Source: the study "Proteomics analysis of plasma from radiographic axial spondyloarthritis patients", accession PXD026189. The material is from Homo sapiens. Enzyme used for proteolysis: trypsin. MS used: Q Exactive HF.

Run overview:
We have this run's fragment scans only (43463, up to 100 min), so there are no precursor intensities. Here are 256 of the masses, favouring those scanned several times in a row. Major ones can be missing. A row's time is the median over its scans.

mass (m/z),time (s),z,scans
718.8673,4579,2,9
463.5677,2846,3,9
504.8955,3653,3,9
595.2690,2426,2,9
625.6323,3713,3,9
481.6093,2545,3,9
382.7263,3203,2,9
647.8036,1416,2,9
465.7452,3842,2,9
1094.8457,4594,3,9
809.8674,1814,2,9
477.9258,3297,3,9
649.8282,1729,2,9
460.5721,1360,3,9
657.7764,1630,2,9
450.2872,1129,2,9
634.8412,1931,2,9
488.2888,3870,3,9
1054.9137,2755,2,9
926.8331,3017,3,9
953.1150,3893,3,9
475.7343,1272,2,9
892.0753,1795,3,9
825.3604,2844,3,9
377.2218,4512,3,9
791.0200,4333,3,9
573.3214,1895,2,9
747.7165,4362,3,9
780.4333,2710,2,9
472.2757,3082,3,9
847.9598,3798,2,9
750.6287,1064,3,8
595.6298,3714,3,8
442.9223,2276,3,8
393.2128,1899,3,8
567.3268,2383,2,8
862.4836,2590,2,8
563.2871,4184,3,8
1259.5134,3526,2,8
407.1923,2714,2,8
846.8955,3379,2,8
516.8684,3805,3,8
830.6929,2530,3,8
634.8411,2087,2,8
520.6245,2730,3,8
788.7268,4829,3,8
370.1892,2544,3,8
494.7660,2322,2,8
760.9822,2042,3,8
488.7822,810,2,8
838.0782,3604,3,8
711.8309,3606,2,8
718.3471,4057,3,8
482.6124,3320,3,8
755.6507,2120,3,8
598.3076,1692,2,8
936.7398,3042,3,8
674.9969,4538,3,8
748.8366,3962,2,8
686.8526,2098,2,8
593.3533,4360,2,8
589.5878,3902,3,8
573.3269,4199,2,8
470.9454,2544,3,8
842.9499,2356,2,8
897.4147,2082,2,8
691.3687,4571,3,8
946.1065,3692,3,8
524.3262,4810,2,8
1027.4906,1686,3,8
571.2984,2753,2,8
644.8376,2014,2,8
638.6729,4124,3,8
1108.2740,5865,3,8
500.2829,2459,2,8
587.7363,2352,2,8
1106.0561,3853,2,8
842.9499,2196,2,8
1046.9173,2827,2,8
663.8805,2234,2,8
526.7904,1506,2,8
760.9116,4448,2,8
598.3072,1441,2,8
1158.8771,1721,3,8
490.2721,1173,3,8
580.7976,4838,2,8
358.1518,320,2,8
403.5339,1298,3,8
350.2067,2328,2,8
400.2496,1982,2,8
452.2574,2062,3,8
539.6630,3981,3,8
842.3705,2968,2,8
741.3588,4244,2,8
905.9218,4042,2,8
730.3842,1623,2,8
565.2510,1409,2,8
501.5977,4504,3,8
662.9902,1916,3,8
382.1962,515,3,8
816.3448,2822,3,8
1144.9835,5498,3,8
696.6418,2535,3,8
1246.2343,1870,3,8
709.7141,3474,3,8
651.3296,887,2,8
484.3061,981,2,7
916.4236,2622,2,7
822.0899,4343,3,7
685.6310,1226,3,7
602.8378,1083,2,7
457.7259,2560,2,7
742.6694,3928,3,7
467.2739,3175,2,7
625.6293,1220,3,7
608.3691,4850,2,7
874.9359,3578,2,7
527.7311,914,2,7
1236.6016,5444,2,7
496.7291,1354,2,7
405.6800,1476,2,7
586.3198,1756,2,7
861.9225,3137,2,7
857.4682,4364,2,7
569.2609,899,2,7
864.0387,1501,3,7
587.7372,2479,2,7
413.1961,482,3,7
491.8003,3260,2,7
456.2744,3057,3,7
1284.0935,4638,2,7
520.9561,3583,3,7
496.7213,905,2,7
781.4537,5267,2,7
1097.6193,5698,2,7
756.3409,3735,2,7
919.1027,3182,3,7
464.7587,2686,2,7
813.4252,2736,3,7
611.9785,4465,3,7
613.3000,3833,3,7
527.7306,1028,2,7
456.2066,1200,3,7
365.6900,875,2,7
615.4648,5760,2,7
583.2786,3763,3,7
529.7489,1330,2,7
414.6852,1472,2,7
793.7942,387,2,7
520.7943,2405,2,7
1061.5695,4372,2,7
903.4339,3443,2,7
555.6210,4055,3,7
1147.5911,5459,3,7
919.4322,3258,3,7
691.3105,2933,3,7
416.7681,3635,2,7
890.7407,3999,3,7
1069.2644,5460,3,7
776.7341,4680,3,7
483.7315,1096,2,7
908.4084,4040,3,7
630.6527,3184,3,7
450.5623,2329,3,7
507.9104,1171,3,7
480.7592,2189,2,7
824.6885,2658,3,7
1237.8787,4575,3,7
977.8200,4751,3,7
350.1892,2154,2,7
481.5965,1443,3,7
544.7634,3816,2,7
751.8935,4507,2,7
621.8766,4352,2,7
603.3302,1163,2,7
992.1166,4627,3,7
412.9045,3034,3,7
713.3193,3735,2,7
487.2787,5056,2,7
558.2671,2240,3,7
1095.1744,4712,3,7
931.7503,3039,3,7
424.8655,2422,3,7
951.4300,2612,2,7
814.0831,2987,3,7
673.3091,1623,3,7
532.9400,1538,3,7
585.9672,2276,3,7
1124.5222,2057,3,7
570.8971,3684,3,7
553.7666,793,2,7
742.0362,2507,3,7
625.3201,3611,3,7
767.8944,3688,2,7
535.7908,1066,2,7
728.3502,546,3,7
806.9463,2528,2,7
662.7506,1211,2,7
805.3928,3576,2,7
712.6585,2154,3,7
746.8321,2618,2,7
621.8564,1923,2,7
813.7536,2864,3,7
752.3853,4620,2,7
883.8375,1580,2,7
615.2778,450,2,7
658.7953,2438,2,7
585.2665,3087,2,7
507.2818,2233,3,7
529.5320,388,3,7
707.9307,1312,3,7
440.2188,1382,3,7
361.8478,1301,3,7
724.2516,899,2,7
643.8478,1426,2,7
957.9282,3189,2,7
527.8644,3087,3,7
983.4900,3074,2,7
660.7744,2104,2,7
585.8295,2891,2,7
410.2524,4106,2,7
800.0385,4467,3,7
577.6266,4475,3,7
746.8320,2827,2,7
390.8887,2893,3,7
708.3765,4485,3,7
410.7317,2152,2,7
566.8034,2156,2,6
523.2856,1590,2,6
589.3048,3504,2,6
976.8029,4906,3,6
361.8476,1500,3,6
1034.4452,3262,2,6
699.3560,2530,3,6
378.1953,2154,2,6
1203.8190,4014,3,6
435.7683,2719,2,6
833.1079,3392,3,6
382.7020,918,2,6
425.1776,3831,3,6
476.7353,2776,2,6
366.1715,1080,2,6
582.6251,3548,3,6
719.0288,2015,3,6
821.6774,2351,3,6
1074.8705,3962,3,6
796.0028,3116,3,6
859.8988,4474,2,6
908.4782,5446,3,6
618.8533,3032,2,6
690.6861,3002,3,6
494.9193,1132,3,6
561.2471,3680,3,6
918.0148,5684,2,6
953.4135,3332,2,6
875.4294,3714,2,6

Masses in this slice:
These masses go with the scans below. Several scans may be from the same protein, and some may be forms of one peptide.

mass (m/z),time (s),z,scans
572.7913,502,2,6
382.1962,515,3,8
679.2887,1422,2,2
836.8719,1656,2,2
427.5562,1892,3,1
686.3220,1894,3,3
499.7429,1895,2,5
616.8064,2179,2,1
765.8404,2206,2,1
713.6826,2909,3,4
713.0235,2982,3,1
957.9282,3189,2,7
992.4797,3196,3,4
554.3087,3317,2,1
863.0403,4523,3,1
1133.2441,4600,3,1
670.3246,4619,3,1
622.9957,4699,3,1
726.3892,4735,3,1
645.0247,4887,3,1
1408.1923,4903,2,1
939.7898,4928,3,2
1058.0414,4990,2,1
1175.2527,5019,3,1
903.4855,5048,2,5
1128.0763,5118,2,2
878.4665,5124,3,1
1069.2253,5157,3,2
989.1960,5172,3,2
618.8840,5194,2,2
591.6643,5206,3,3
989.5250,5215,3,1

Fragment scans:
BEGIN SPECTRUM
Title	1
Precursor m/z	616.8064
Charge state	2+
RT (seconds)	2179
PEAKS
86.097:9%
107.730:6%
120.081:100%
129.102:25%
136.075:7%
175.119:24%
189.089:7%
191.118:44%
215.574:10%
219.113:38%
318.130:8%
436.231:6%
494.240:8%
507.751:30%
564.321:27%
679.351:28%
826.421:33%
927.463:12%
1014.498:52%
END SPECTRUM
Interpretation: FASTFDKNFR [0.99]
Protein: Protein Z-dependent protease inhibitor (SERPINA10, Q9UK55)
Peak annotations: 175.119 = y1 +R, 436.231 = y3 +NF, 564.321 = y4 +K, 679.351 = y5 +D, 826.421 = y6 +F, 927.463 = y7 +T, 1014.498 = y8 +S, 507.751 = y8++, 219.113 = b2 +FA, 191.118 = a2, 120.081 = imm(F)

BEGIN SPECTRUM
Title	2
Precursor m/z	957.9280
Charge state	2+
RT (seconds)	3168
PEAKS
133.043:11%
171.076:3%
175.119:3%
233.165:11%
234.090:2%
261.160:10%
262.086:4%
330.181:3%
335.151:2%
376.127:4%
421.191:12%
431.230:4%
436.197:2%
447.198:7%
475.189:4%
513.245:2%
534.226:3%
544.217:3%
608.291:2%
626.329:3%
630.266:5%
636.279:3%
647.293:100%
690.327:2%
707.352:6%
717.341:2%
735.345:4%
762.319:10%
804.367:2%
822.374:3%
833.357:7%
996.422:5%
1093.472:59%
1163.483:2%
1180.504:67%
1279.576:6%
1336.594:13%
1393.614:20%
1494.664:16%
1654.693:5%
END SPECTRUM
Interpretation: FLC[Carbamidomethyl]TGGVSPYADPNTC[Carbamidomethyl]R [0.99]
Protein: Complement factor B (CFB, P00751)
Peak annotations: 175.119 = y1 +R, 335.151 = y2 +C[Carbamidomethyl], 436.197 = y3 +T, 647.293 = y5 +PN, 762.319 = y6 +D, 833.357 = y7 +A, 996.422 = y8 +Y, 1093.472 = y9 +P, 1180.504 = y10 +S, 1279.576 = y11 +V, 1336.594 = y12 +G, 1393.614 = y13 +G, 1494.664 = y14 +T, 1654.693 = y15 +C[Carbamidomethyl], 261.160 = b2 +FL, 421.191 = b3 +C[Carbamidomethyl], 636.279 = b6 +TGG, 735.345 = b7 +V, 822.374 = b8 +S, 630.266 = y5-NH3, 1163.483 = y10-NH3, 717.341 = b7-H2O, 804.367 = b8-H2O, 233.165 = a2, 707.352 = a7, 234.090 = internal C[Carbamidomethyl]T-CO, 262.086 = internal C[Carbamidomethyl]T, 376.127 = internal NTC[Carbamidomethyl], 133.043 = imm(C(cam))

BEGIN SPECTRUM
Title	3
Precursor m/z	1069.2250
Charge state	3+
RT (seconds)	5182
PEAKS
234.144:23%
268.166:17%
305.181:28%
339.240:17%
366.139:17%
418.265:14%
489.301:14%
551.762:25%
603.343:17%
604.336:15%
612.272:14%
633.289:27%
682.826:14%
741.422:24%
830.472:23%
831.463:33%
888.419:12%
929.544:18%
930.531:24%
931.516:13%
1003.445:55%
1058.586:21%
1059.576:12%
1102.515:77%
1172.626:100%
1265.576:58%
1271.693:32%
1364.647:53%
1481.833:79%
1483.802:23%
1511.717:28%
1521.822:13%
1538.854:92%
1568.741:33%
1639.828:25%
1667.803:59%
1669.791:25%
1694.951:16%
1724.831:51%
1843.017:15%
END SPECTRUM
Interpretation: NPREDYLDVYVFGVGPLVNQ[Deamidated]VNINALASK [0.70]; alternatively NPREDYLDVYVFGVGPLVNQVN[Deamidated]INALASK [0.15]; alternatively NPREDYLDVYVFGVGPLVNQVNIN[Deamidated]ALASK [0.10]; alternatively NPREDYLDVYVFGVGPLVN[Deamidated]QVNINALASK [0.05]
Protein: Complement factor B (CFB, P00751)
Peak annotations (first sequence): 234.144 = y2 +SK, 305.181 = y3 +A, 418.265 = y4 +L, 489.301 = y5 +A, 603.343 = y6 +N, 830.472 = y8 +NI, 929.544 = y9 +V, 1058.586 = y10 +Q[Deamidated], 1172.626 = y11 +N, 1271.693 = y12 +V, 1481.833 = y14 +PL, 741.422 = y14++, 1538.854 = y15 +G, 1694.951 = y17 +GV, 612.272 = b5, 888.419 = b7 +YL, 1003.445 = b8 +D, 1102.515 = b9 +V, 551.762 = b9++, 1265.576 = b10 +Y, 633.289 = b10++, 1364.647 = b11 +V, 682.826 = b11++, 1511.717 = b12 +F, 1568.741 = b13 +G, 1667.803 = b14 +V, 1724.831 = b15 +G, 1521.822 = y15-NH3, 268.166 = internal GPL

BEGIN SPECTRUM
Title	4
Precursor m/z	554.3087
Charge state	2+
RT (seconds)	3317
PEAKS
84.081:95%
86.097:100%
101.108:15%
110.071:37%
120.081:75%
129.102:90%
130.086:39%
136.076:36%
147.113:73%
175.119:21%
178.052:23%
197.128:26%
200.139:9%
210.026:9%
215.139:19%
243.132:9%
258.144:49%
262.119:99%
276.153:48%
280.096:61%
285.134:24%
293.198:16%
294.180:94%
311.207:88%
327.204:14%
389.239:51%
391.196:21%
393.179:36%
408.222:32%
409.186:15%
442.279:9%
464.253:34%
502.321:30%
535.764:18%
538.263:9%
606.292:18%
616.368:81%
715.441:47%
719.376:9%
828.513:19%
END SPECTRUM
Interpretation: KC[Trioxidation]LVNLIEK [0.85]; alternatively anything else [0.15]
Protein: Complement factor B (CFB, P00751)
Peak annotations: 147.113 = y1 +K, 276.153 = y2 +E, 389.239 = y3 +I, 502.321 = y4 +L, 616.368 = y5 +N, 715.441 = y6 +V, 828.513 = y7 +L, 280.096 = b2 +KC[Trioxidation], 393.179 = b3 +L, 606.292 = b5 +VN, 719.376 = b6 +L, 129.102 = y1-H2O, 130.086 = y1-NH3, 258.144 = y2-H2O, 408.222 = b7-NH3++, 101.108 = a1, 215.139 = internal IE-CO, 243.132 = internal IE, 327.204 = internal LVN, 84.081 = imm(K-NH3), 86.097 = imm(L/I)

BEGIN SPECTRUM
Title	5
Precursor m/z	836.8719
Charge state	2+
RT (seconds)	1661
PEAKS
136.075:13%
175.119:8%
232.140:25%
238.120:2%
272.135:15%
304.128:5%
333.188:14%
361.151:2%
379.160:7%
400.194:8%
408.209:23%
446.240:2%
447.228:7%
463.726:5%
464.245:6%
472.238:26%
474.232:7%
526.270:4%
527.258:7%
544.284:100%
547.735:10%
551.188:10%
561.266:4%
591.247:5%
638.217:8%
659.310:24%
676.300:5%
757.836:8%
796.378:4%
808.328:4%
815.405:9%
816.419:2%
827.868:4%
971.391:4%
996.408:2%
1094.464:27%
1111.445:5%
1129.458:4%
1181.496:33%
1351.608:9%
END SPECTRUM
Interpretation: unidentified

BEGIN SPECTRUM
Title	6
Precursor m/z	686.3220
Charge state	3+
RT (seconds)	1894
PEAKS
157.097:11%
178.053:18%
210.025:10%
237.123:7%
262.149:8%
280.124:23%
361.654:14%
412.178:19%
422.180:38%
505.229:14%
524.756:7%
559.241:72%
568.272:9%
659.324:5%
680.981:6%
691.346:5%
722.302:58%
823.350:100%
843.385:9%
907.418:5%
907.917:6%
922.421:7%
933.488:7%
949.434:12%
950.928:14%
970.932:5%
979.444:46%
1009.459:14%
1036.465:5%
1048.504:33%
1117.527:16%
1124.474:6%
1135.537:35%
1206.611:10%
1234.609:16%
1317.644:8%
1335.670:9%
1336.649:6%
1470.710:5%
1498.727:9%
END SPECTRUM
Interpretation: VGSQYRLEDSVTYHC[Carbamidomethyl]SR [0.99]
Protein: Complement factor B (CFB, P00751)
Peak annotations: 262.149 = y2 +SR, 422.180 = y3 +C[Carbamidomethyl], 559.241 = y4 +H, 280.124 = y4++, 722.302 = y5 +Y, 361.654 = y5++, 823.350 = y6 +T, 412.178 = y6++, 922.421 = y7 +V, 1009.459 = y8 +S, 505.229 = y8++, 1124.474 = y9 +D, 843.385 = y13++, 907.418 = y14++ +Q, 950.928 = y15++ +S, 979.444 = y16++ +G, 157.097 = b2 +VG, 691.346 = b6, 933.488 = b8 +LE, 1048.504 = b9 +D, 524.756 = b9++, 1135.537 = b10 +S, 568.272 = b10++, 1234.609 = b11 +V, 1498.727 = b13 +TY, 970.932 = y16-NH3++, 1117.527 = b10-H2O, 1317.644 = b12-H2O, 659.324 = b12-H2O++, 1206.611 = a11, 907.917 = y14++ isotope

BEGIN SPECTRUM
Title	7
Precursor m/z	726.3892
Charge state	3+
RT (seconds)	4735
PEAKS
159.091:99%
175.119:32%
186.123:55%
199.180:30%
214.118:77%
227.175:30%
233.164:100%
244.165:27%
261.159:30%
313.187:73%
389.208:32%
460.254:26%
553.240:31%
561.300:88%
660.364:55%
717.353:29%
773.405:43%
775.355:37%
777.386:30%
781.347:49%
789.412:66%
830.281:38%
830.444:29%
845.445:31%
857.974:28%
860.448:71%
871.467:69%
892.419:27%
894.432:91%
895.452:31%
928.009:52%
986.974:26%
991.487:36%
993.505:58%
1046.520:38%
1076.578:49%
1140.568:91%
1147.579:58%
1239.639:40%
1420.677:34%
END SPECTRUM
Interpretation: FIQVGVISWGVVDVC[Carbamidomethyl]KNQ[Deamidated]K [0.50]; alternatively FIQVGVISWGVVDVC[Carbamidomethyl]KN[Deamidated]QK [0.30]; alternatively anything else [0.20]
Protein: Complement factor B (CFB, P00751)
Peak annotations (first sequence): 777.386 = y6, 892.419 = y7 +D, 991.487 = y8 +V, 1147.579 = y10 +GV, 1420.677 = y12 +SW, 845.445 = y15++ +GVI, 261.159 = b2 +FI, 233.164 = a2, 159.091 = imm(W)

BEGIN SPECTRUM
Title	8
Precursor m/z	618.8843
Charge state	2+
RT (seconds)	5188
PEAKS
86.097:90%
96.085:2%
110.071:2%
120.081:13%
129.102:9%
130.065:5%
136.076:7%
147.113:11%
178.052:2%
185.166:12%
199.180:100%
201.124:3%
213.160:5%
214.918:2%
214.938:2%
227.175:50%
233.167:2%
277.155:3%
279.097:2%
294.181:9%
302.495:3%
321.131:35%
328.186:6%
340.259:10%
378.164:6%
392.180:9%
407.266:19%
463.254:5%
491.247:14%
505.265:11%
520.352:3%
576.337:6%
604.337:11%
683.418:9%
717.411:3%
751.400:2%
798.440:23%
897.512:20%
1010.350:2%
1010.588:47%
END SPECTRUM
Interpretation: LILVDYILFK [0.99]
Protein: Protein Z-dependent protease inhibitor (SERPINA10, Q9UK55)
Peak annotations: 147.113 = y1 +K, 294.181 = y2 +F, 407.266 = y3 +L, 520.352 = y4 +I, 683.418 = y5 +Y, 798.440 = y6 +D, 897.512 = y7 +V, 1010.588 = y8 +L, 227.175 = b2 +LI, 340.259 = b3 +L, 717.411 = b6 +VDY, 129.102 = y1-H2O, 277.155 = y2-NH3, 199.180 = a2, 185.166 = internal LV-CO, 213.160 = internal LV, 279.097 = internal DY, 328.186 = internal LVD, 378.164 = internal VDY, 392.180 = internal DYI, 491.247 = internal LVDY, 505.265 = internal DYIL, 86.097 = imm(L/I), 120.081 = imm(F), 136.076 = imm(Y)

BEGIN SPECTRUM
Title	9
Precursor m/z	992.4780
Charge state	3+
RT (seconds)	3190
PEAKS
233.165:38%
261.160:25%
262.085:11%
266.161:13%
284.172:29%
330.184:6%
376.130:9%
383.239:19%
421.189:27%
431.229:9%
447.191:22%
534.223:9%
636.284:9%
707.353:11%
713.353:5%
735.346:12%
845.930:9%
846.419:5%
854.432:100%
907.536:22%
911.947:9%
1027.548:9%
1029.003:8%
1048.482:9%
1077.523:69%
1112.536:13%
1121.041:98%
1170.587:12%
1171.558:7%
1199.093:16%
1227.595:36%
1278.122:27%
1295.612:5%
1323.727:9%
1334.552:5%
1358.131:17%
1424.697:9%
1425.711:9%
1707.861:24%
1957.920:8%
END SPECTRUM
Compared with scan 2, this peptide measures about 1060.57 Da heavier. Recurring here: scan 2's b2, b3, b6 and b7. Moved by the same mass: scan 2's y5 to 1707.861 (y16 here).
Interpretation: FLC[Carbamidomethyl]TGGVSPYADPNTC[Carbamidomethyl]RGDSGGPLIVHK [0.90]
Protein: Complement factor B (CFB, P00751)
Peak annotations: 284.172 = y2 +HK, 383.239 = y3 +V, 907.536 = y9, 1707.861 = y16, 854.432 = y16++, 911.947 = y17++ +D, 1029.003 = y19++ +YA, 1077.523 = y20++ +P, 1121.041 = y21++ +S, 1199.093 = y23++ +GV, 1227.595 = y24++ +G, 1278.122 = y25++ +T, 1358.131 = y26++ +C[Carbamidomethyl], 261.160 = b2 +FL, 421.189 = b3 +C[Carbamidomethyl], 636.284 = b6 +TGG, 735.346 = b7 +V, 266.161 = y2-H2O, 1112.536 = y21-NH3++, 233.165 = a2, 707.353 = a7, 262.085 = internal C[Carbamidomethyl]T, 376.130 = internal NTC[Carbamidomethyl]

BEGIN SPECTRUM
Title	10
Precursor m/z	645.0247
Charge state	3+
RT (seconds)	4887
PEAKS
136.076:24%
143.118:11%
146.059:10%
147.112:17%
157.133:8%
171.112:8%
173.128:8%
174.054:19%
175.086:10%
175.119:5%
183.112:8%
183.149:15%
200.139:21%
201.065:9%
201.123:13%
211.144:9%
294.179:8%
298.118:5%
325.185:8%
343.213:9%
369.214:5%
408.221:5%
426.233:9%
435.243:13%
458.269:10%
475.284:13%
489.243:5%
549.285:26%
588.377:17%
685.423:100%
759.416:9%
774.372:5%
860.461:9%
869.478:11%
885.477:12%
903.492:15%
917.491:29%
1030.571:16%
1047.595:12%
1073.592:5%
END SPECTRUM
Interpretation: KFIC[Carbamidomethyl]PLTGLW[Dioxidation]PINTLK [0.90]
Protein: Beta-2-glycoprotein 1 (APOH, P02749)
Peak annotations: 147.112 = y1 +K, 475.284 = y4 +NTL, 588.377 = y5 +I, 685.423 = y6 +P, 343.213 = y6++, 903.492 = y7 +W[Dioxidation], 1073.592 = y9 +GL, 549.285 = b4, 759.416 = b6 +PL, 860.461 = b7 +T, 917.491 = b8 +G, 1030.571 = b9 +L, 885.477 = y7-H2O, 143.118 = internal GL-CO, 171.112 = internal GL, 183.149 = internal PL-CO, 211.144 = internal PL, 325.185 = internal PIN, 369.214 = internal PLTG, 426.233 = internal PINT

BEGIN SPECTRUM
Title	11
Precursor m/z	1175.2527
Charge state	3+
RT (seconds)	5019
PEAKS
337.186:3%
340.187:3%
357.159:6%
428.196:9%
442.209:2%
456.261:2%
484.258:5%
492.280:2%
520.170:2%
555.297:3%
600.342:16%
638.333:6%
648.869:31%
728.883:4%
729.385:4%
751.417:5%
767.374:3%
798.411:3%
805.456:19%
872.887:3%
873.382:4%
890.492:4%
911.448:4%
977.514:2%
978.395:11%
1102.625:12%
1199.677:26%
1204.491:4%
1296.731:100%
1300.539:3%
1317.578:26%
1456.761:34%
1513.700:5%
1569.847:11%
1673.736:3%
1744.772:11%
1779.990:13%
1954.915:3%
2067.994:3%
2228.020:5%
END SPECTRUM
Interpretation: C[Carbamidomethyl]TEEGKWSPELPVC[Carbamidomethyl]APIIC[Carbamidomethyl]PPPSIPTFATLR [0.90]
Protein: Beta-2-glycoprotein 1 (APOH, P02749)
Peak annotations: 805.456 = y7, 1102.625 = y10 +PSI, 1199.677 = y11 +P, 600.342 = y11++, 1296.731 = y12 +P, 648.869 = y12++, 1456.761 = y13 +C[Carbamidomethyl], 728.883 = y13++, 1569.847 = y14 +I, 1779.990 = y16 +PI, 890.492 = y16++, 520.170 = b4, 978.395 = b8, 1204.491 = b10 +PE, 1317.578 = b11 +L, 1513.700 = b13 +PV, 1673.736 = b14 +C[Carbamidomethyl], 1744.772 = b15 +A, 872.887 = b15++, 1954.915 = b17 +PI, 2067.994 = b18 +I, 2228.020 = b19 +C[Carbamidomethyl], 340.187 = internal PEL, 357.159 = internal PVC[Carbamidomethyl], 428.196 = internal PVC[Carbamidomethyl]A, 442.209 = internal C[Carbamidomethyl]API, 484.258 = internal PIIC[Carbamidomethyl], 492.280 = internal PPPSI, 638.333 = internal PVC[Carbamidomethyl]API, 729.385 = y13++ isotope, 873.382 = b15++ isotope

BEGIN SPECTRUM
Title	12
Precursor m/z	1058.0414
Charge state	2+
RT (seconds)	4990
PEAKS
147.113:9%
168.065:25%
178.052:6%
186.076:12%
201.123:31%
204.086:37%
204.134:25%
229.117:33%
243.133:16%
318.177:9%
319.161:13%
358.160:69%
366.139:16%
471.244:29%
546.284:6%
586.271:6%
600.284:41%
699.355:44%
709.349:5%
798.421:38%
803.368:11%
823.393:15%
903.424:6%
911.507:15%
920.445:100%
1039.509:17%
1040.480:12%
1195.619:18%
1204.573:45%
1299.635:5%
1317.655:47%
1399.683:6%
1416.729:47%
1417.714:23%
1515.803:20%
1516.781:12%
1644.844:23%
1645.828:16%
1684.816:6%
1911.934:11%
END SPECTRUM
Interpretation: DLEIEVVLFHPNYNIN[Deamidated]GK [0.70]; alternatively DLEIEVVLFHPNYN[Deamidated]INGK [0.30]
Protein: Complement factor B (CFB, P00751)
Peak annotations (first sequence): 147.113 = y1 +K, 204.134 = y2 +G, 319.161 = y3 +N[Deamidated], 546.284 = y5 +NI, 709.349 = y6 +Y, 823.393 = y7 +N, 920.445 = y8 +P, 1204.573 = y10 +FH, 1317.655 = y11 +L, 1416.729 = y12 +V, 1515.803 = y13 +V, 1644.844 = y14 +E, 229.117 = b2 +DL, 358.160 = b3 +E, 471.244 = b4 +I, 600.284 = b5 +E, 699.355 = b6 +V, 798.421 = b7 +V, 911.507 = b8 +L, 1911.934 = b16, 903.424 = y8-NH3, 1040.480 = y9-NH3, 201.123 = a2, 243.133 = internal LE

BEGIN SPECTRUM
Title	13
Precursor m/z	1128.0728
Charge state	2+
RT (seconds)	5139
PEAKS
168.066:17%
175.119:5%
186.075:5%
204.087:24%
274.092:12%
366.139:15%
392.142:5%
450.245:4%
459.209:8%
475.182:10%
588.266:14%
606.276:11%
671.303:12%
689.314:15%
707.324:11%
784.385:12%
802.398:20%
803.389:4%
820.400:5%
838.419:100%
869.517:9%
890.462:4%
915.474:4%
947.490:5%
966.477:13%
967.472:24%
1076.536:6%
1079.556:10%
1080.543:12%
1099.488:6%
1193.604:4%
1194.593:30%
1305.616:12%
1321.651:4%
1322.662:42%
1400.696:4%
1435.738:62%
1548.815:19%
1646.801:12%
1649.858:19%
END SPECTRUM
Interpretation: TLDEFTIIQNLQ[Deamidated]PQYQFR [0.40]; alternatively TLDEFTIIQN[Deamidated]LQPQYQFR [0.35]; alternatively TLDEFTIIQ[Deamidated]NLQPQYQFR [0.15]
Protein: Complement C1r subcomponent (C1R, P00736)
Peak annotations (first sequence): 175.119 = y1 +R, 450.245 = y3 +QF, 838.419 = y6 +PQY, 967.472 = y7 +Q[Deamidated], 1080.543 = y8 +L, 1194.593 = y9 +N, 1322.662 = y10 +Q, 1435.738 = y11 +I, 1548.815 = y12 +I, 1649.858 = y13 +T, 459.209 = b4, 606.276 = b5 +F, 707.324 = b6 +T, 820.400 = b7 +I, 1305.616 = y10-NH3, 890.462 = y14-NH3++, 588.266 = b5-H2O, 689.314 = b6-H2O, 802.398 = b7-H2O, 915.474 = b8-H2O, 1400.696 = b12-NH3, 392.142 = internal DEF

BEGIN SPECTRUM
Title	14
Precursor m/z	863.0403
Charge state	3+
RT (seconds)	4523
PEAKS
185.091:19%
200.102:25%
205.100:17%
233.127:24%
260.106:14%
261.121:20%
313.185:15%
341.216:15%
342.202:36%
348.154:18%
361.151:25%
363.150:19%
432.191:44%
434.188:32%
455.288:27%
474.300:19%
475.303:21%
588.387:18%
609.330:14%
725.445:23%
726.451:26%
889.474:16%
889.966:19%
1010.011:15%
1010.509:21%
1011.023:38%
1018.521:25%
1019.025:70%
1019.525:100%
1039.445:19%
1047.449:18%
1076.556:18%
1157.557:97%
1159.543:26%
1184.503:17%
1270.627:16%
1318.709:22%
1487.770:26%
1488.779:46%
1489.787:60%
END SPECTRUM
Interpretation: SPYYN[Deamidated]VSDEISFHC[Carbamidomethyl]YDGYTLR [0.65]; alternatively anything else [0.35]
Protein: Complement factor B (CFB, P00751), if the peptide is right
Peak annotations: 609.330 = y5, 1047.449 = y8 +C[Carbamidomethyl]YD, 1184.503 = y9 +H, 185.091 = b2 +SP, 348.154 = b3 +Y

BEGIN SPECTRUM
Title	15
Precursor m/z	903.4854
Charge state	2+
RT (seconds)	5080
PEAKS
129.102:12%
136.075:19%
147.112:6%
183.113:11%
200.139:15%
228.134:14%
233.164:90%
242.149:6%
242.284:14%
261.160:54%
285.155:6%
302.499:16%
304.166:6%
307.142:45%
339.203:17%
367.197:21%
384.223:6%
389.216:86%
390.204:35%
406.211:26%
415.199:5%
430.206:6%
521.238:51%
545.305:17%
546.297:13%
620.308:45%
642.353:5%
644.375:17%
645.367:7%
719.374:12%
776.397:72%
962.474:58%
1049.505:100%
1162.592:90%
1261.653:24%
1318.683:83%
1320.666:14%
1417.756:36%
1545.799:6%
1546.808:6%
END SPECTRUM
Interpretation: FIQVGVISWGVVDVC[Carbamidomethyl]K [0.99]
Protein: Complement factor B (CFB, P00751)
Peak annotations: 147.112 = y1 +K, 307.142 = y2 +C[Carbamidomethyl], 406.211 = y3 +V, 521.238 = y4 +D, 620.308 = y5 +V, 719.374 = y6 +V, 776.397 = y7 +G, 962.474 = y8 +W, 1049.505 = y9 +S, 1162.592 = y10 +I, 1261.653 = y11 +V, 1318.683 = y12 +G, 1417.756 = y13 +V, 1545.799 = y14 +Q, 261.160 = b2 +FI, 389.216 = b3 +Q, 545.305 = b5 +VG, 644.375 = b6 +V, 129.102 = y1-H2O, 233.164 = a2, 200.139 = internal QV-CO, 228.134 = internal QV, 242.149 = internal IQ, 285.155 = internal QVG, 384.223 = internal QVGV, 430.206 = internal SWGV, 1546.808 = y14 isotope

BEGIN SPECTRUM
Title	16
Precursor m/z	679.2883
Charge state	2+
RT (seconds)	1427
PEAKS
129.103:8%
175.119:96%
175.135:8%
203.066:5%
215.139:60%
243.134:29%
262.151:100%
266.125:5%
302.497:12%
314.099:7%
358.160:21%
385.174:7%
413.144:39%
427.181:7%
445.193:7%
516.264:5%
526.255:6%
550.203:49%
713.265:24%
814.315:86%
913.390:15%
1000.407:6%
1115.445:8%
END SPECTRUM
Interpretation: LEDSVTYHC[Trioxidation]SR [0.90]
Protein: Complement factor B (CFB, P00751)
Peak annotations: 175.119 = y1 +R, 262.151 = y2 +S, 413.144 = y3 +C[Trioxidation], 550.203 = y4 +H, 713.265 = y5 +Y, 814.315 = y6 +T, 913.390 = y7 +V, 1000.407 = y8 +S, 1115.445 = y9 +D, 243.134 = b2 +LE, 358.160 = b3 +D, 445.193 = b4 +S, 427.181 = b4-H2O, 526.255 = b5-H2O, 215.139 = a2, 203.066 = internal DS

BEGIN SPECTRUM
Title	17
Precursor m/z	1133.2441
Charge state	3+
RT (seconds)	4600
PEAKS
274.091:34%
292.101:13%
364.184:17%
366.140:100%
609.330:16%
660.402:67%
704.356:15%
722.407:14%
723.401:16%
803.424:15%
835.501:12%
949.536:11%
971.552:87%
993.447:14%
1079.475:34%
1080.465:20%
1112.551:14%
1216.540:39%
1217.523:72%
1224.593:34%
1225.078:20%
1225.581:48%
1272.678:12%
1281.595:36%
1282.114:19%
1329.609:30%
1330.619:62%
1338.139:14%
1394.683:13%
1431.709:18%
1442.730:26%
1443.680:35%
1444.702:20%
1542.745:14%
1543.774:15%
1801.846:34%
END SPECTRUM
Interpretation: VPNQGIIINPM[Oxidation]LSDETNIC[Carbamidomethyl]N[Deamidated]GKPVDGLTTLR isolated at M+1 [0.90]
Protein: Proteoglycan 4 (PRG4, Q92954)
Peak annotations: 660.402 = y6, 971.552 = y9 +PVD, 1431.709 = y13, 1224.593 = y22++, 1281.595 = y23++ +N, 1338.139 = y24++ +I, 1394.683 = y25++ +I, 1543.774 = y28++ +QGI, 609.330 = b6, 722.407 = b7 +I, 835.501 = b8 +I, 949.536 = b9 +N, 1329.609 = y24-NH3++, 1442.730 = y26-NH3++

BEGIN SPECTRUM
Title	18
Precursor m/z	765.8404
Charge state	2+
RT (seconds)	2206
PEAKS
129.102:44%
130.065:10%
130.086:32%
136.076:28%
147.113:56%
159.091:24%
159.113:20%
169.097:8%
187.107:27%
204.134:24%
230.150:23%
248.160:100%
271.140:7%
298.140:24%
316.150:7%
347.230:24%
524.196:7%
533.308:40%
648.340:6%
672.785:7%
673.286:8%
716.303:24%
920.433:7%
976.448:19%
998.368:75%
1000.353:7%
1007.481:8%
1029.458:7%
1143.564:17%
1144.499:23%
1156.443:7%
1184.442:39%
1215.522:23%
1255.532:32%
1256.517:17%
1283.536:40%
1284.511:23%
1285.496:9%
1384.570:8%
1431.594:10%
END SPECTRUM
Interpretation: VSEADSSNADWVTK and a sodium ion in place of a proton (+21.982 Da), position not fixed by the fragments [0.90]
Protein: Complement factor B (CFB, P00751)
Peak annotations: 147.113 = y1 +K, 248.160 = y2 +T, 347.230 = y3 +V, 533.308 = y4 +W, 648.340 = y5 +D, 920.433 = y8 +SNA, 1007.481 = y9 +S, 1144.499 = y10 +D[Cation:Na], 1215.522 = y11 +A, 672.785 = y12++ +E, 1431.594 = y13 +S, 716.303 = y13++, 187.107 = b2 +VS, 316.150 = b3 +E, 524.196 = b5 +AD[Cation:Na], 998.368 = b10, 1184.442 = b11 +W, 1384.570 = b13 +VT, 129.102 = y1-H2O, 130.086 = y1-NH3, 230.150 = y2-H2O, 169.097 = b2-H2O, 298.140 = b3-H2O, 159.113 = a2, 1156.443 = a11, 159.091 = imm(W), 673.286 = y12++ isotope

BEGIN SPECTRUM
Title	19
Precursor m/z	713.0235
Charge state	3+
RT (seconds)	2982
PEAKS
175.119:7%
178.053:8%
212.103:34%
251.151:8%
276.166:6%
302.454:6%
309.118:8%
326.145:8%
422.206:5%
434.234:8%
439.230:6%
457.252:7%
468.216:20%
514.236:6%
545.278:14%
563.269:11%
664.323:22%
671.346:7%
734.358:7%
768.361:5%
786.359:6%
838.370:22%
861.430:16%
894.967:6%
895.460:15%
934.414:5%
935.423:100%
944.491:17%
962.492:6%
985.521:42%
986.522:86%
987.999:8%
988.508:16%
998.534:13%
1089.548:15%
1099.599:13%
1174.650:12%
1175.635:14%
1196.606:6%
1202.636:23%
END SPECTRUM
Interpretation: YGQTIRPIC[Carbamidomethyl]LPC[Propionamide]TEGTTR [0.90]
Protein: Complement factor B (CFB, P00751)
Peak annotations: 175.119 = y1 +R, 276.166 = y2 +T, 434.234 = y4 +GT, 664.323 = y6 +TE, 838.370 = y7 +C[Propionamide], 935.423 = y8 +P, 468.216 = y8++, 894.967 = y15++, 1089.548 = b9, 545.278 = b9++, 1202.636 = b10 +L

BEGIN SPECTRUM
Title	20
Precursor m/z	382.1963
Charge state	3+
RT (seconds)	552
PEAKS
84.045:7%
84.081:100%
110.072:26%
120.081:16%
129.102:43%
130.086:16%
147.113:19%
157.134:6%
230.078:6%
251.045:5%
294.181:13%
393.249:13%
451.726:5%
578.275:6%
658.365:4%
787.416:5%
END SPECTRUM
Interpretation: KDNEQHVFK [0.99]
Protein: Complement factor B (CFB, P00751)
Peak annotations: 147.113 = y1 +K, 294.181 = y2 +F, 393.249 = y3 +V, 658.365 = y5 +QH, 787.416 = y6 +E, 129.102 = y1-H2O, 130.086 = y1-NH3, 84.045 = imm(E-H2O), 84.081 = imm(K-NH3), 110.072 = imm(H), 120.081 = imm(F)

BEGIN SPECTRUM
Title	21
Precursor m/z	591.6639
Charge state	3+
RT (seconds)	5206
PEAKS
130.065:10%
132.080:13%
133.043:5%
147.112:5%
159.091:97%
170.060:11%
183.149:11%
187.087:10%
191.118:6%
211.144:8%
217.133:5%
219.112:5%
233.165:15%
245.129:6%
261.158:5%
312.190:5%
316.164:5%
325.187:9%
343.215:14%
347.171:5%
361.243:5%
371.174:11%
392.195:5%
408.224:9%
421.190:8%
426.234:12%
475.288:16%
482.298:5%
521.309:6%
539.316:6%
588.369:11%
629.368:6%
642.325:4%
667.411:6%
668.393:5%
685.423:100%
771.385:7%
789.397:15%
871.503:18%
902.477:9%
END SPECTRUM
Against scan 10, the neutral mass is about 160.08 Da lighter. Shared peaks include that scan's y1, y4, y5, y6 and y6++.
Interpretation: FIC[Carbamidomethyl]PLTGLWPINTLK [0.99]
Protein: Beta-2-glycoprotein 1 (APOH, P02749)
Peak annotations: 147.112 = y1 +K, 361.243 = y3 +TL, 475.288 = y4 +N, 588.369 = y5 +I, 685.423 = y6 +P, 343.215 = y6++, 871.503 = y7 +W, 521.309 = y9++ +GL, 261.158 = b2 +FI, 421.190 = b3 +C[Carbamidomethyl], 789.397 = b7, 902.477 = b8 +L, 667.411 = y6-H2O, 668.393 = y6-NH3, 771.385 = b7-H2O, 233.165 = a2, 183.149 = internal PL-CO, 211.144 = internal PL, 312.190 = internal PLT, 325.187 = internal PIN, 371.174 = internal IC[Carbamidomethyl]P, 426.234 = internal PINT, 482.298 = internal PLTGL, 539.316 = internal PINTL, 133.043 = imm(C(cam)), 159.091 = imm(W)

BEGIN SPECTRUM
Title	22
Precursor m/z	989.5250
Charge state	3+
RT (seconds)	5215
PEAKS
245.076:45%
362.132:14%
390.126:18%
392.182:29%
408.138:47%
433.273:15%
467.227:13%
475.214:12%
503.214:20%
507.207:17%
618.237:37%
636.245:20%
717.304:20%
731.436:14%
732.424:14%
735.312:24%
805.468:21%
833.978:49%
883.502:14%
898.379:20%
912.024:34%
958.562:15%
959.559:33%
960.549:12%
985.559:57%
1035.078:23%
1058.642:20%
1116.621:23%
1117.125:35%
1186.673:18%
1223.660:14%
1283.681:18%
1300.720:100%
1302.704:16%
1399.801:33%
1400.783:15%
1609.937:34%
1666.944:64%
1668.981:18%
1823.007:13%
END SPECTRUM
Interpretation: EDYLDVYVFGVGPLVNQ[Deamidated]VNINALASKK [0.70]; alternatively EDYLDVYVFGVGPLVNQVN[Deamidated]INALASKK [0.10]; alternatively EDYLDVYVFGVGPLVNQVNIN[Deamidated]ALASKK [0.10]
Protein: Complement factor B (CFB, P00751)
Peak annotations (first sequence): 433.273 = y4, 731.436 = y7 +NAL, 958.562 = y9 +NI, 1186.673 = y11 +Q[Deamidated]V, 1300.720 = y12 +N, 1399.801 = y13 +V, 1609.937 = y15 +PL, 805.468 = y15++, 1666.944 = y16 +G, 833.978 = y16++, 883.502 = y17++ +V, 1823.007 = y18 +G, 912.024 = y18++, 985.559 = y19++ +F, 1035.078 = y20++ +V, 1116.621 = y21++ +Y, 1223.660 = y23++ +DV, 245.076 = b2 +ED, 408.138 = b3 +Y, 636.245 = b5 +LD, 735.312 = b6 +V, 898.379 = b7 +Y, 1283.681 = y12-NH3, 390.126 = b3-H2O, 503.214 = b4-H2O, 618.237 = b5-H2O, 717.304 = b6-H2O, 392.182 = internal DYL, 467.227 = internal YVFG, 507.207 = internal DYLD, 1117.125 = y21++ isotope

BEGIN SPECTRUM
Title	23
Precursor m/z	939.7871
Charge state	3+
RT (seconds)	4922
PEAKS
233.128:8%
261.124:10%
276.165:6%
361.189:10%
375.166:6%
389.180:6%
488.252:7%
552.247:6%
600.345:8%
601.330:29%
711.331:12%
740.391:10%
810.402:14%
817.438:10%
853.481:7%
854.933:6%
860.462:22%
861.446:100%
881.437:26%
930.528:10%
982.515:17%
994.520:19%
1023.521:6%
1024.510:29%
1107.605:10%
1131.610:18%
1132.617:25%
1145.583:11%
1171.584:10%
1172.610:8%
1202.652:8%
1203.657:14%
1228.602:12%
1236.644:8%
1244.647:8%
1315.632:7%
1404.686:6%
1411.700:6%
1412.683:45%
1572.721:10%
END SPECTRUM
Interpretation: LLQEGQALEYVC[Carbamidomethyl]PSGFYPYPVQ[Deamidated]TR isolated at M+1 [0.90]
Protein: Complement factor B (CFB, P00751)
Peak annotations: 276.165 = y2 +TR, 601.330 = y5 +PVQ[Deamidated], 861.446 = y7 +PY, 1024.510 = y8 +Y, 1171.584 = y9 +F, 1228.602 = y10 +G, 1315.632 = y11 +S, 1412.683 = y12 +P, 1572.721 = y13 +C[Carbamidomethyl], 740.391 = b7, 853.481 = b8 +L, 982.515 = b9 +E, 1145.583 = b10 +Y, 1244.647 = b11 +V, 1404.686 = b12 +C[Carbamidomethyl], 233.128 = internal YP-CO, 261.124 = internal YP, 389.180 = internal PSGF, 552.247 = internal PSGFY

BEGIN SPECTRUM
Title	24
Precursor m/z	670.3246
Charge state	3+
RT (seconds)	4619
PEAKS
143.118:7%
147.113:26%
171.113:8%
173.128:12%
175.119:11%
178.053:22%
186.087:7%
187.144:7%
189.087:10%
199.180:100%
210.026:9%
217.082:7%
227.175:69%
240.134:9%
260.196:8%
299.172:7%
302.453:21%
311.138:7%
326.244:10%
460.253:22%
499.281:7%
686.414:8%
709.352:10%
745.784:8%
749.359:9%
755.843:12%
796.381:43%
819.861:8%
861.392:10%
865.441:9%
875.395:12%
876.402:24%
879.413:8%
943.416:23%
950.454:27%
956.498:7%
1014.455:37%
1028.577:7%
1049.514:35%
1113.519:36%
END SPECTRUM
Interpretation: KEAGIPEFYDYDVALIK, carrying a calcium ion in place of two protons (+37.947 Da) at an undetermined site [0.40]; alternatively anything else [0.60]
Protein: Complement factor B (CFB, P00751), if the peptide is right
Peak annotations: 147.113 = y1 +K, 260.196 = y2 +I, 187.144 = y3++ +L, 755.843 = y12++, 876.402 = y15++ +AGI, 499.281 = b5, 875.395 = b15++, 240.134 = b2-H2O

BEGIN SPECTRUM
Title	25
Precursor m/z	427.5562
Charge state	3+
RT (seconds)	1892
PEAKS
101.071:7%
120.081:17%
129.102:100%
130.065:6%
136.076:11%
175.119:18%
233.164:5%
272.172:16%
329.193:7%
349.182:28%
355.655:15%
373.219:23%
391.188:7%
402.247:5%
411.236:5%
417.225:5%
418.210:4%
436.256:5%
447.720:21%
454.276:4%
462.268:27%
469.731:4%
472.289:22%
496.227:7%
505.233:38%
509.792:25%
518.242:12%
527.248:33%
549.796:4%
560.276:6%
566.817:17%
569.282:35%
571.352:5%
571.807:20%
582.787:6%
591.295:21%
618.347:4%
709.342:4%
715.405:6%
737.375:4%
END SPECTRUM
Interpretation: VKDISEVVTPR + a calcium ion in place of two protons (+37.947 Da) (site open) [0.90]
Protein: Complement factor B (CFB, P00751)
Peak annotations: 175.119 = y1 +R, 272.172 = y2 +P, 373.219 = y3 +T, 472.289 = y4 +V, 571.352 = y5 +V, 469.731 = y8++ +ISE[Cation:Ca], 527.248 = y9++ +D, 591.295 = y10++ +K, 355.655 = b6++, 454.276 = y4-H2O, 518.242 = y9-H2O++, 582.787 = y10-NH3++

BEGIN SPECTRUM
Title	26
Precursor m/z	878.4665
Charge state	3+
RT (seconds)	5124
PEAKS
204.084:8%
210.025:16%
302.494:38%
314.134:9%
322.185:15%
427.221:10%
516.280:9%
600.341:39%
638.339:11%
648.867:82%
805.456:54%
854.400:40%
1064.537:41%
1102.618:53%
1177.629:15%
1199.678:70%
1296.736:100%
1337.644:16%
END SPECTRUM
Relative to scan 11, the neutral mass is about 890.36 Da lighter. Recurring here: that scan's y7, y10, y11, y11++, y12 and y12++. Moved by the same mass: that scan's b10 to 314.134 (b3 here), b11 to 427.221 (b4 here), b15 to 854.400 (b8 here), b17 to 1064.537 (b10 here), b18 to 1177.629 (b11 here).
Interpretation: SPELPVC[Carbamidomethyl]APIIC[Carbamidomethyl]PPPSIPTFATLR [0.90]
Protein: Beta-2-glycoprotein 1 (APOH, P02749)
Peak annotations: 805.456 = y7, 1102.618 = y10 +PSI, 1199.678 = y11 +P, 600.341 = y11++, 1296.736 = y12 +P, 648.867 = y12++, 314.134 = b3 +SPE, 427.221 = b4 +L, 854.400 = b8, 1064.537 = b10 +PI, 1177.629 = b11 +I, 1337.644 = b12 +C[Carbamidomethyl]

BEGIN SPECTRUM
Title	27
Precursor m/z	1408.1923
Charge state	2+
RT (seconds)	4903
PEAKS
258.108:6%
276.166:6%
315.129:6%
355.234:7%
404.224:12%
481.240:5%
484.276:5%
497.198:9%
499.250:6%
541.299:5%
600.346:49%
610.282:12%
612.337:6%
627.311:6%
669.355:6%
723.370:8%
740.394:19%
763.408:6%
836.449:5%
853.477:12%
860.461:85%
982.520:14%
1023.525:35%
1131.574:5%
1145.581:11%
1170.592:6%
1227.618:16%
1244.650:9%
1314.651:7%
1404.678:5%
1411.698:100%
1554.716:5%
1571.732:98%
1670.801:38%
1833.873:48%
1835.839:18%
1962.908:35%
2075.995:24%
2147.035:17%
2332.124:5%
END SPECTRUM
Interpretation: LLQEGQALEYVC[Carbamidomethyl]PSGFYPYPVQTR [0.99]
Protein: Complement factor B (CFB, P00751)
Peak annotations: 276.166 = y2 +TR, 404.224 = y3 +Q, 600.346 = y5 +PV, 763.408 = y6 +Y, 860.461 = y7 +P, 1023.525 = y8 +Y, 1170.592 = y9 +F, 1227.618 = y10 +G, 1314.651 = y11 +S, 1411.698 = y12 +P, 1571.732 = y13 +C[Carbamidomethyl], 1670.801 = y14 +V, 1833.873 = y15 +Y, 1962.908 = y16 +E, 2075.995 = y17 +L, 2147.035 = y18 +A, 2332.124 = y20 +GQ, 355.234 = b3 +LLQ, 484.276 = b4 +E, 541.299 = b5 +G, 669.355 = b6 +Q, 740.394 = b7 +A, 853.477 = b8 +L, 982.520 = b9 +E, 1145.581 = b10 +Y, 1244.650 = b11 +V, 1404.678 = b12 +C[Carbamidomethyl], 1554.716 = y13-NH3, 723.370 = b7-NH3, 836.449 = b8-NH3, 258.108 = internal QE, 315.129 = internal QEG

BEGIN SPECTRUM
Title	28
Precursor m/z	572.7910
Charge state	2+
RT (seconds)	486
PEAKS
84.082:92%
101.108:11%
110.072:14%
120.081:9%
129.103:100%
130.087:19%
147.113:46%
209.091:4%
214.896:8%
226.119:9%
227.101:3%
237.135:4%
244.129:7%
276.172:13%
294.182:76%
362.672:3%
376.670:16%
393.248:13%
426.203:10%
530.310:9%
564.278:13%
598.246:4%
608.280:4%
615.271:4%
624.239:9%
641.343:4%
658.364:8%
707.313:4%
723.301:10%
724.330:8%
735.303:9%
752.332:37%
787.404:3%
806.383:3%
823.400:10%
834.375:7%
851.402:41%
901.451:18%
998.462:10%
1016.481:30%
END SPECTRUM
The same neutral mass as scan 20, in a different charge state. Recurring here: scan 20's y1, y2, y3, y5 and y6.
Interpretation: KDNEQHVFK [0.99]
Protein: Complement factor B (CFB, P00751)
Peak annotations: 147.113 = y1 +K, 294.182 = y2 +F, 393.248 = y3 +V, 530.310 = y4 +H, 658.364 = y5 +Q, 787.404 = y6 +E, 901.451 = y7 +N, 1016.481 = y8 +D, 244.129 = b2 +KD, 615.271 = b5 +NEQ, 752.332 = b6 +H, 376.670 = b6++, 851.402 = b7 +V, 426.203 = b7++, 998.462 = b8 +F, 129.103 = y1-H2O, 130.087 = y1-NH3, 276.172 = y2-H2O, 641.343 = y5-NH3, 226.119 = b2-H2O, 227.101 = b2-NH3, 598.246 = b5-NH3, 735.303 = b6-NH3, 834.375 = b7-NH3, 101.108 = a1, 823.400 = a7, 564.278 = p-NH3++, 237.135 = internal HV, 84.082 = imm(K-NH3), 110.072 = imm(H), 120.081 = imm(F)

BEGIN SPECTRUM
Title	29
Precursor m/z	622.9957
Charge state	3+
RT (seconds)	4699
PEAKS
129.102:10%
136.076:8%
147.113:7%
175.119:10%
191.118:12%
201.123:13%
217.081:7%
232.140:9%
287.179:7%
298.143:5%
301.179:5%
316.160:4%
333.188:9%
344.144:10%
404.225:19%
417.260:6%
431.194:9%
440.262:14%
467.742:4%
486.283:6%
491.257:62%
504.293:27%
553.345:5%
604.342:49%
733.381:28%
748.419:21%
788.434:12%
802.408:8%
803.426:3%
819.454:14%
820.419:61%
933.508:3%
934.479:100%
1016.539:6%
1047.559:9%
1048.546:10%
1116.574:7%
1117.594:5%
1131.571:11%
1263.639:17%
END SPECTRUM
Interpretation: RIFSPFADLSELSATGR [0.99]
Protein: Protein Z-dependent protease inhibitor (SERPINA10, Q9UK55)
Peak annotations: 175.119 = y1 +R, 232.140 = y2 +G, 333.188 = y3 +T, 404.225 = y4 +A, 491.257 = y5 +S, 604.342 = y6 +L, 733.381 = y7 +E, 820.419 = y8 +S, 933.508 = y9 +L, 417.260 = b3 +RIF, 504.293 = b4 +S, 301.179 = b5++ +P, 748.419 = b6 +F, 819.454 = b7 +A, 934.479 = b8 +D, 467.742 = b8++, 1047.559 = b9 +L, 1263.639 = b11 +SE, 316.160 = y3-NH3, 802.408 = y8-H2O, 486.283 = b4-H2O, 1116.574 = b10-H2O, 201.123 = internal LS, 217.081 = internal SE, 431.194 = internal PFAD

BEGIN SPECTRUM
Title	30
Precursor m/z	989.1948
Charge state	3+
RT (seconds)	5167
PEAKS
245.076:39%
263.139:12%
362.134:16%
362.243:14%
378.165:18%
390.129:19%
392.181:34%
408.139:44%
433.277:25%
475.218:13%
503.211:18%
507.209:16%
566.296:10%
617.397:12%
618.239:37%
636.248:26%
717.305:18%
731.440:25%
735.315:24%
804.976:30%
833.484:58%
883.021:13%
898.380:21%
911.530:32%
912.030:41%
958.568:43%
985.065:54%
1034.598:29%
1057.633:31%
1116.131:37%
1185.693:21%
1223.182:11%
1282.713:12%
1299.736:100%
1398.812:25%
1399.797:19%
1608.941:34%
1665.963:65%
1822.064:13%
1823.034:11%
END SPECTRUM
Interpretation: EDYLDVYVFGVGPLVNQVNINALASKK [0.99]
Protein: Complement factor B (CFB, P00751)
Peak annotations: 362.243 = y3 +SKK, 433.277 = y4 +A, 617.397 = y6 +AL, 731.440 = y7 +N, 958.568 = y9 +NI, 1057.633 = y10 +V, 1185.693 = y11 +Q, 1299.736 = y12 +N, 1398.812 = y13 +V, 1608.941 = y15 +PL, 804.976 = y15++, 1665.963 = y16 +G, 833.484 = y16++, 883.021 = y17++ +V, 1822.064 = y18 +G, 911.530 = y18++, 985.065 = y19++ +F, 1034.598 = y20++ +V, 1116.131 = y21++ +Y, 1223.182 = y23++ +DV, 245.076 = b2 +ED, 408.139 = b3 +Y, 636.248 = b5 +LD, 735.315 = b6 +V, 898.380 = b7 +Y, 1282.713 = y12-NH3, 390.129 = b3-H2O, 503.211 = b4-H2O, 618.239 = b5-H2O, 717.305 = b6-H2O, 263.139 = internal VY, 378.165 = internal DVY, 392.181 = internal DYL, 507.209 = internal DYLD, 912.030 = y18++ isotope

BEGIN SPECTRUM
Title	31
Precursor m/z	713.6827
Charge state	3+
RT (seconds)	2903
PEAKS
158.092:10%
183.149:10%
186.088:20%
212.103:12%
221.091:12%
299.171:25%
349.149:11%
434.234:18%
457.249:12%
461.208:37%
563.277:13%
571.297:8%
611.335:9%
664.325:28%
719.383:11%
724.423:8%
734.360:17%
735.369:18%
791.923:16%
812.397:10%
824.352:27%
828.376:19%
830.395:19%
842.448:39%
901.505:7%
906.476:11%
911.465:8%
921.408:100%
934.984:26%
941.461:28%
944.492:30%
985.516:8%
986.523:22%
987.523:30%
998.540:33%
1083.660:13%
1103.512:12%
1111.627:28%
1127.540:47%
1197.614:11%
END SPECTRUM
Interpretation: YGQTIRP[Oxidation]IC[Carbamidomethyl]LPC[Carbamidomethyl]TEGTTR [0.35]; alternatively anything else [0.65]
Protein: Complement factor B (CFB, P00751), if the peptide is right
Peak annotations: 434.234 = y4, 664.325 = y6 +TE, 824.352 = y7 +C[Carbamidomethyl], 921.408 = y8 +P, 461.208 = y8++, 221.091 = b2 +YG, 349.149 = b3 +Q, 563.277 = b5 +TI, 719.383 = b6 +R, 158.092 = y1-NH3

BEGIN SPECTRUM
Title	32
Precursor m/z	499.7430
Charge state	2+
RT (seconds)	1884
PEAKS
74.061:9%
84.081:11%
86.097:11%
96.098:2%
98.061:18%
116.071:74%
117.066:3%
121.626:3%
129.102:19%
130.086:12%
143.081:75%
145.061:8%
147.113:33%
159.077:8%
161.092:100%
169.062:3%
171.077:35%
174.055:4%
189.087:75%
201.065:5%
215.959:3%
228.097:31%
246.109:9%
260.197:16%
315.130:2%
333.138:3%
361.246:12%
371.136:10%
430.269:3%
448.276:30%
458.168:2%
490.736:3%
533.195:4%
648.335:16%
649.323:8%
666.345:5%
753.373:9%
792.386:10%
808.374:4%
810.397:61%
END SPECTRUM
Interpretation: STGSW[Dioxidation]STLK [0.90]
Protein: Complement factor B (CFB, P00751)
Peak annotations: 147.113 = y1 +K, 260.197 = y2 +L, 361.246 = y3 +T, 448.276 = y4 +S, 666.345 = y5 +W[Dioxidation], 753.373 = y6 +S, 810.397 = y7 +G, 189.087 = b2 +ST, 246.109 = b3 +G, 333.138 = b4 +S, 129.102 = y1-H2O, 130.086 = y1-NH3, 430.269 = y4-H2O, 648.335 = y5-H2O, 649.323 = y5-NH3, 792.386 = y7-H2O, 171.077 = b2-H2O, 228.097 = b3-H2O, 315.130 = b4-H2O, 533.195 = b5-H2O, 161.092 = a2, 490.736 = p-H2O++, 117.066 = internal GS-CO, 145.061 = internal GS, 159.077 = internal TG, 74.061 = imm(T), 84.081 = imm(K-NH3), 86.097 = imm(L/I)

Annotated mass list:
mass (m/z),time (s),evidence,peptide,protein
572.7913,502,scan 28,KDNEQHVFK,CFB
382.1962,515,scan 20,KDNEQHVFK,CFB
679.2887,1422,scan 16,LEDSVTYHC[Trioxidation]SR,CFB
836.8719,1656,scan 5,unlabelled,-
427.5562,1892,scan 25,VKDISEVVTPR with a calcium ion in place of two protons (+37.947 Da); the site is not settled,CFB
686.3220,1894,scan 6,VGSQYRLEDSVTYHC[Carbamidomethyl]SR,CFB
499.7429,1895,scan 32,STGSW[Dioxidation]STLK,CFB
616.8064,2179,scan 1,FASTFDKNFR,SERPINA10
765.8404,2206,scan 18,"VSEADSSNADWVTK plus a sodium ion in place of a proton (+21.982 Da), site not determined",CFB
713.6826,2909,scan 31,YGQTIRP[Oxidation]IC[Carbamidomethyl]LPC[Carbamidomethyl]TEGTTR (only a guess),"CFB, if the peptide is right"
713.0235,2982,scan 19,YGQTIRPIC[Carbamidomethyl]LPC[Propionamide]TEGTTR,CFB
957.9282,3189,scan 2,FLC[Carbamidomethyl]TGGVSPYADPNTC[Carbamidomethyl]R,CFB
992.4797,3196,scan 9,FLC[Carbamidomethyl]TGGVSPYADPNTC[Carbamidomethyl]RGDSGGPLIVHK,CFB
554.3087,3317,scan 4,KC[Trioxidation]LVNLIEK,CFB
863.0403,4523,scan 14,SPYYN[Deamidated]VSDEISFHC[Carbamidomethyl]YDGYTLR (uncertain),"CFB, if the peptide is right"
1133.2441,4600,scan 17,VPNQGIIINPM[Oxidation]LSDETNIC[Carbamidomethyl]N[Deamidated]GKPVDGLTTLR isolated at M+1,PRG4
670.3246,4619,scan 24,KEAGIPEFYDYDVALIK + a calcium ion in place of two protons (+37.947 Da) (site open) (only a guess),"CFB, if the peptide is right"
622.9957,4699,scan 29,RIFSPFADLSELSATGR,SERPINA10
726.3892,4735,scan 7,FIQVGVISWGVVDVC[Carbamidomethyl]KNQ[Deamidated]K (site uncertain),CFB
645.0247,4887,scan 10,KFIC[Carbamidomethyl]PLTGLW[Dioxidation]PINTLK,APOH
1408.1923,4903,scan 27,LLQEGQALEYVC[Carbamidomethyl]PSGFYPYPVQTR,CFB
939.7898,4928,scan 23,LLQEGQALEYVC[Carbamidomethyl]PSGFYPYPVQ[Deamidated]TR isolated at M+1,CFB
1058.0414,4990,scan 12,DLEIEVVLFHPNYNIN[Deamidated]GK (site uncertain),CFB
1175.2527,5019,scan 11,C[Carbamidomethyl]TEEGKWSPELPVC[Carbamidomethyl]APIIC[Carbamidomethyl]PPPSIPTFATLR,APOH
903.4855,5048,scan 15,FIQVGVISWGVVDVC[Carbamidomethyl]K,CFB
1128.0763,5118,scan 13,TLDEFTIIQNLQ[Deamidated]PQYQFR (site uncertain),C1R
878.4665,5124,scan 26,SPELPVC[Carbamidomethyl]APIIC[Carbamidomethyl]PPPSIPTFATLR,APOH
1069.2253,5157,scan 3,NPREDYLDVYVFGVGPLVNQ[Deamidated]VNINALASK (site uncertain),CFB
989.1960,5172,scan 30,EDYLDVYVFGVGPLVNQVNINALASKK,CFB
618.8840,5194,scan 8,LILVDYILFK,SERPINA10
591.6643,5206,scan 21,FIC[Carbamidomethyl]PLTGLWPINTLK,APOH
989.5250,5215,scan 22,EDYLDVYVFGVGPLVNQ[Deamidated]VNINALASKK (site uncertain),CFB

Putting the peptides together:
- Scans 1, 8 and 29: 3 peptides of Protein Z-dependent protease inhibitor (SERPINA10, Q9UK55). These scans cover residues 230-239, 275-284 and 359-375 of its 444 residues.
- Scans 2, 3, 4, 6, 7, 9, 12, 15, 16, 18, 19, 20, 22, 23, 25, 27, 28, 30 and 32: 16 peptides of Complement factor B (CFB, P00751). These scans cover residues 51-74, 78-86, 177-193, 291-299, 324-337, 417-454, 547-564, 588-605, 669-707 and 711-729 of its 764 residues. Scans 14, 24 and 31 may belong here too.
- Scans 10, 11, 21 and 26: 4 peptides of Beta-2-glycoprotein 1 (APOH, P02749). These scans cover residues 63-78 and 124-154 of its 345 residues.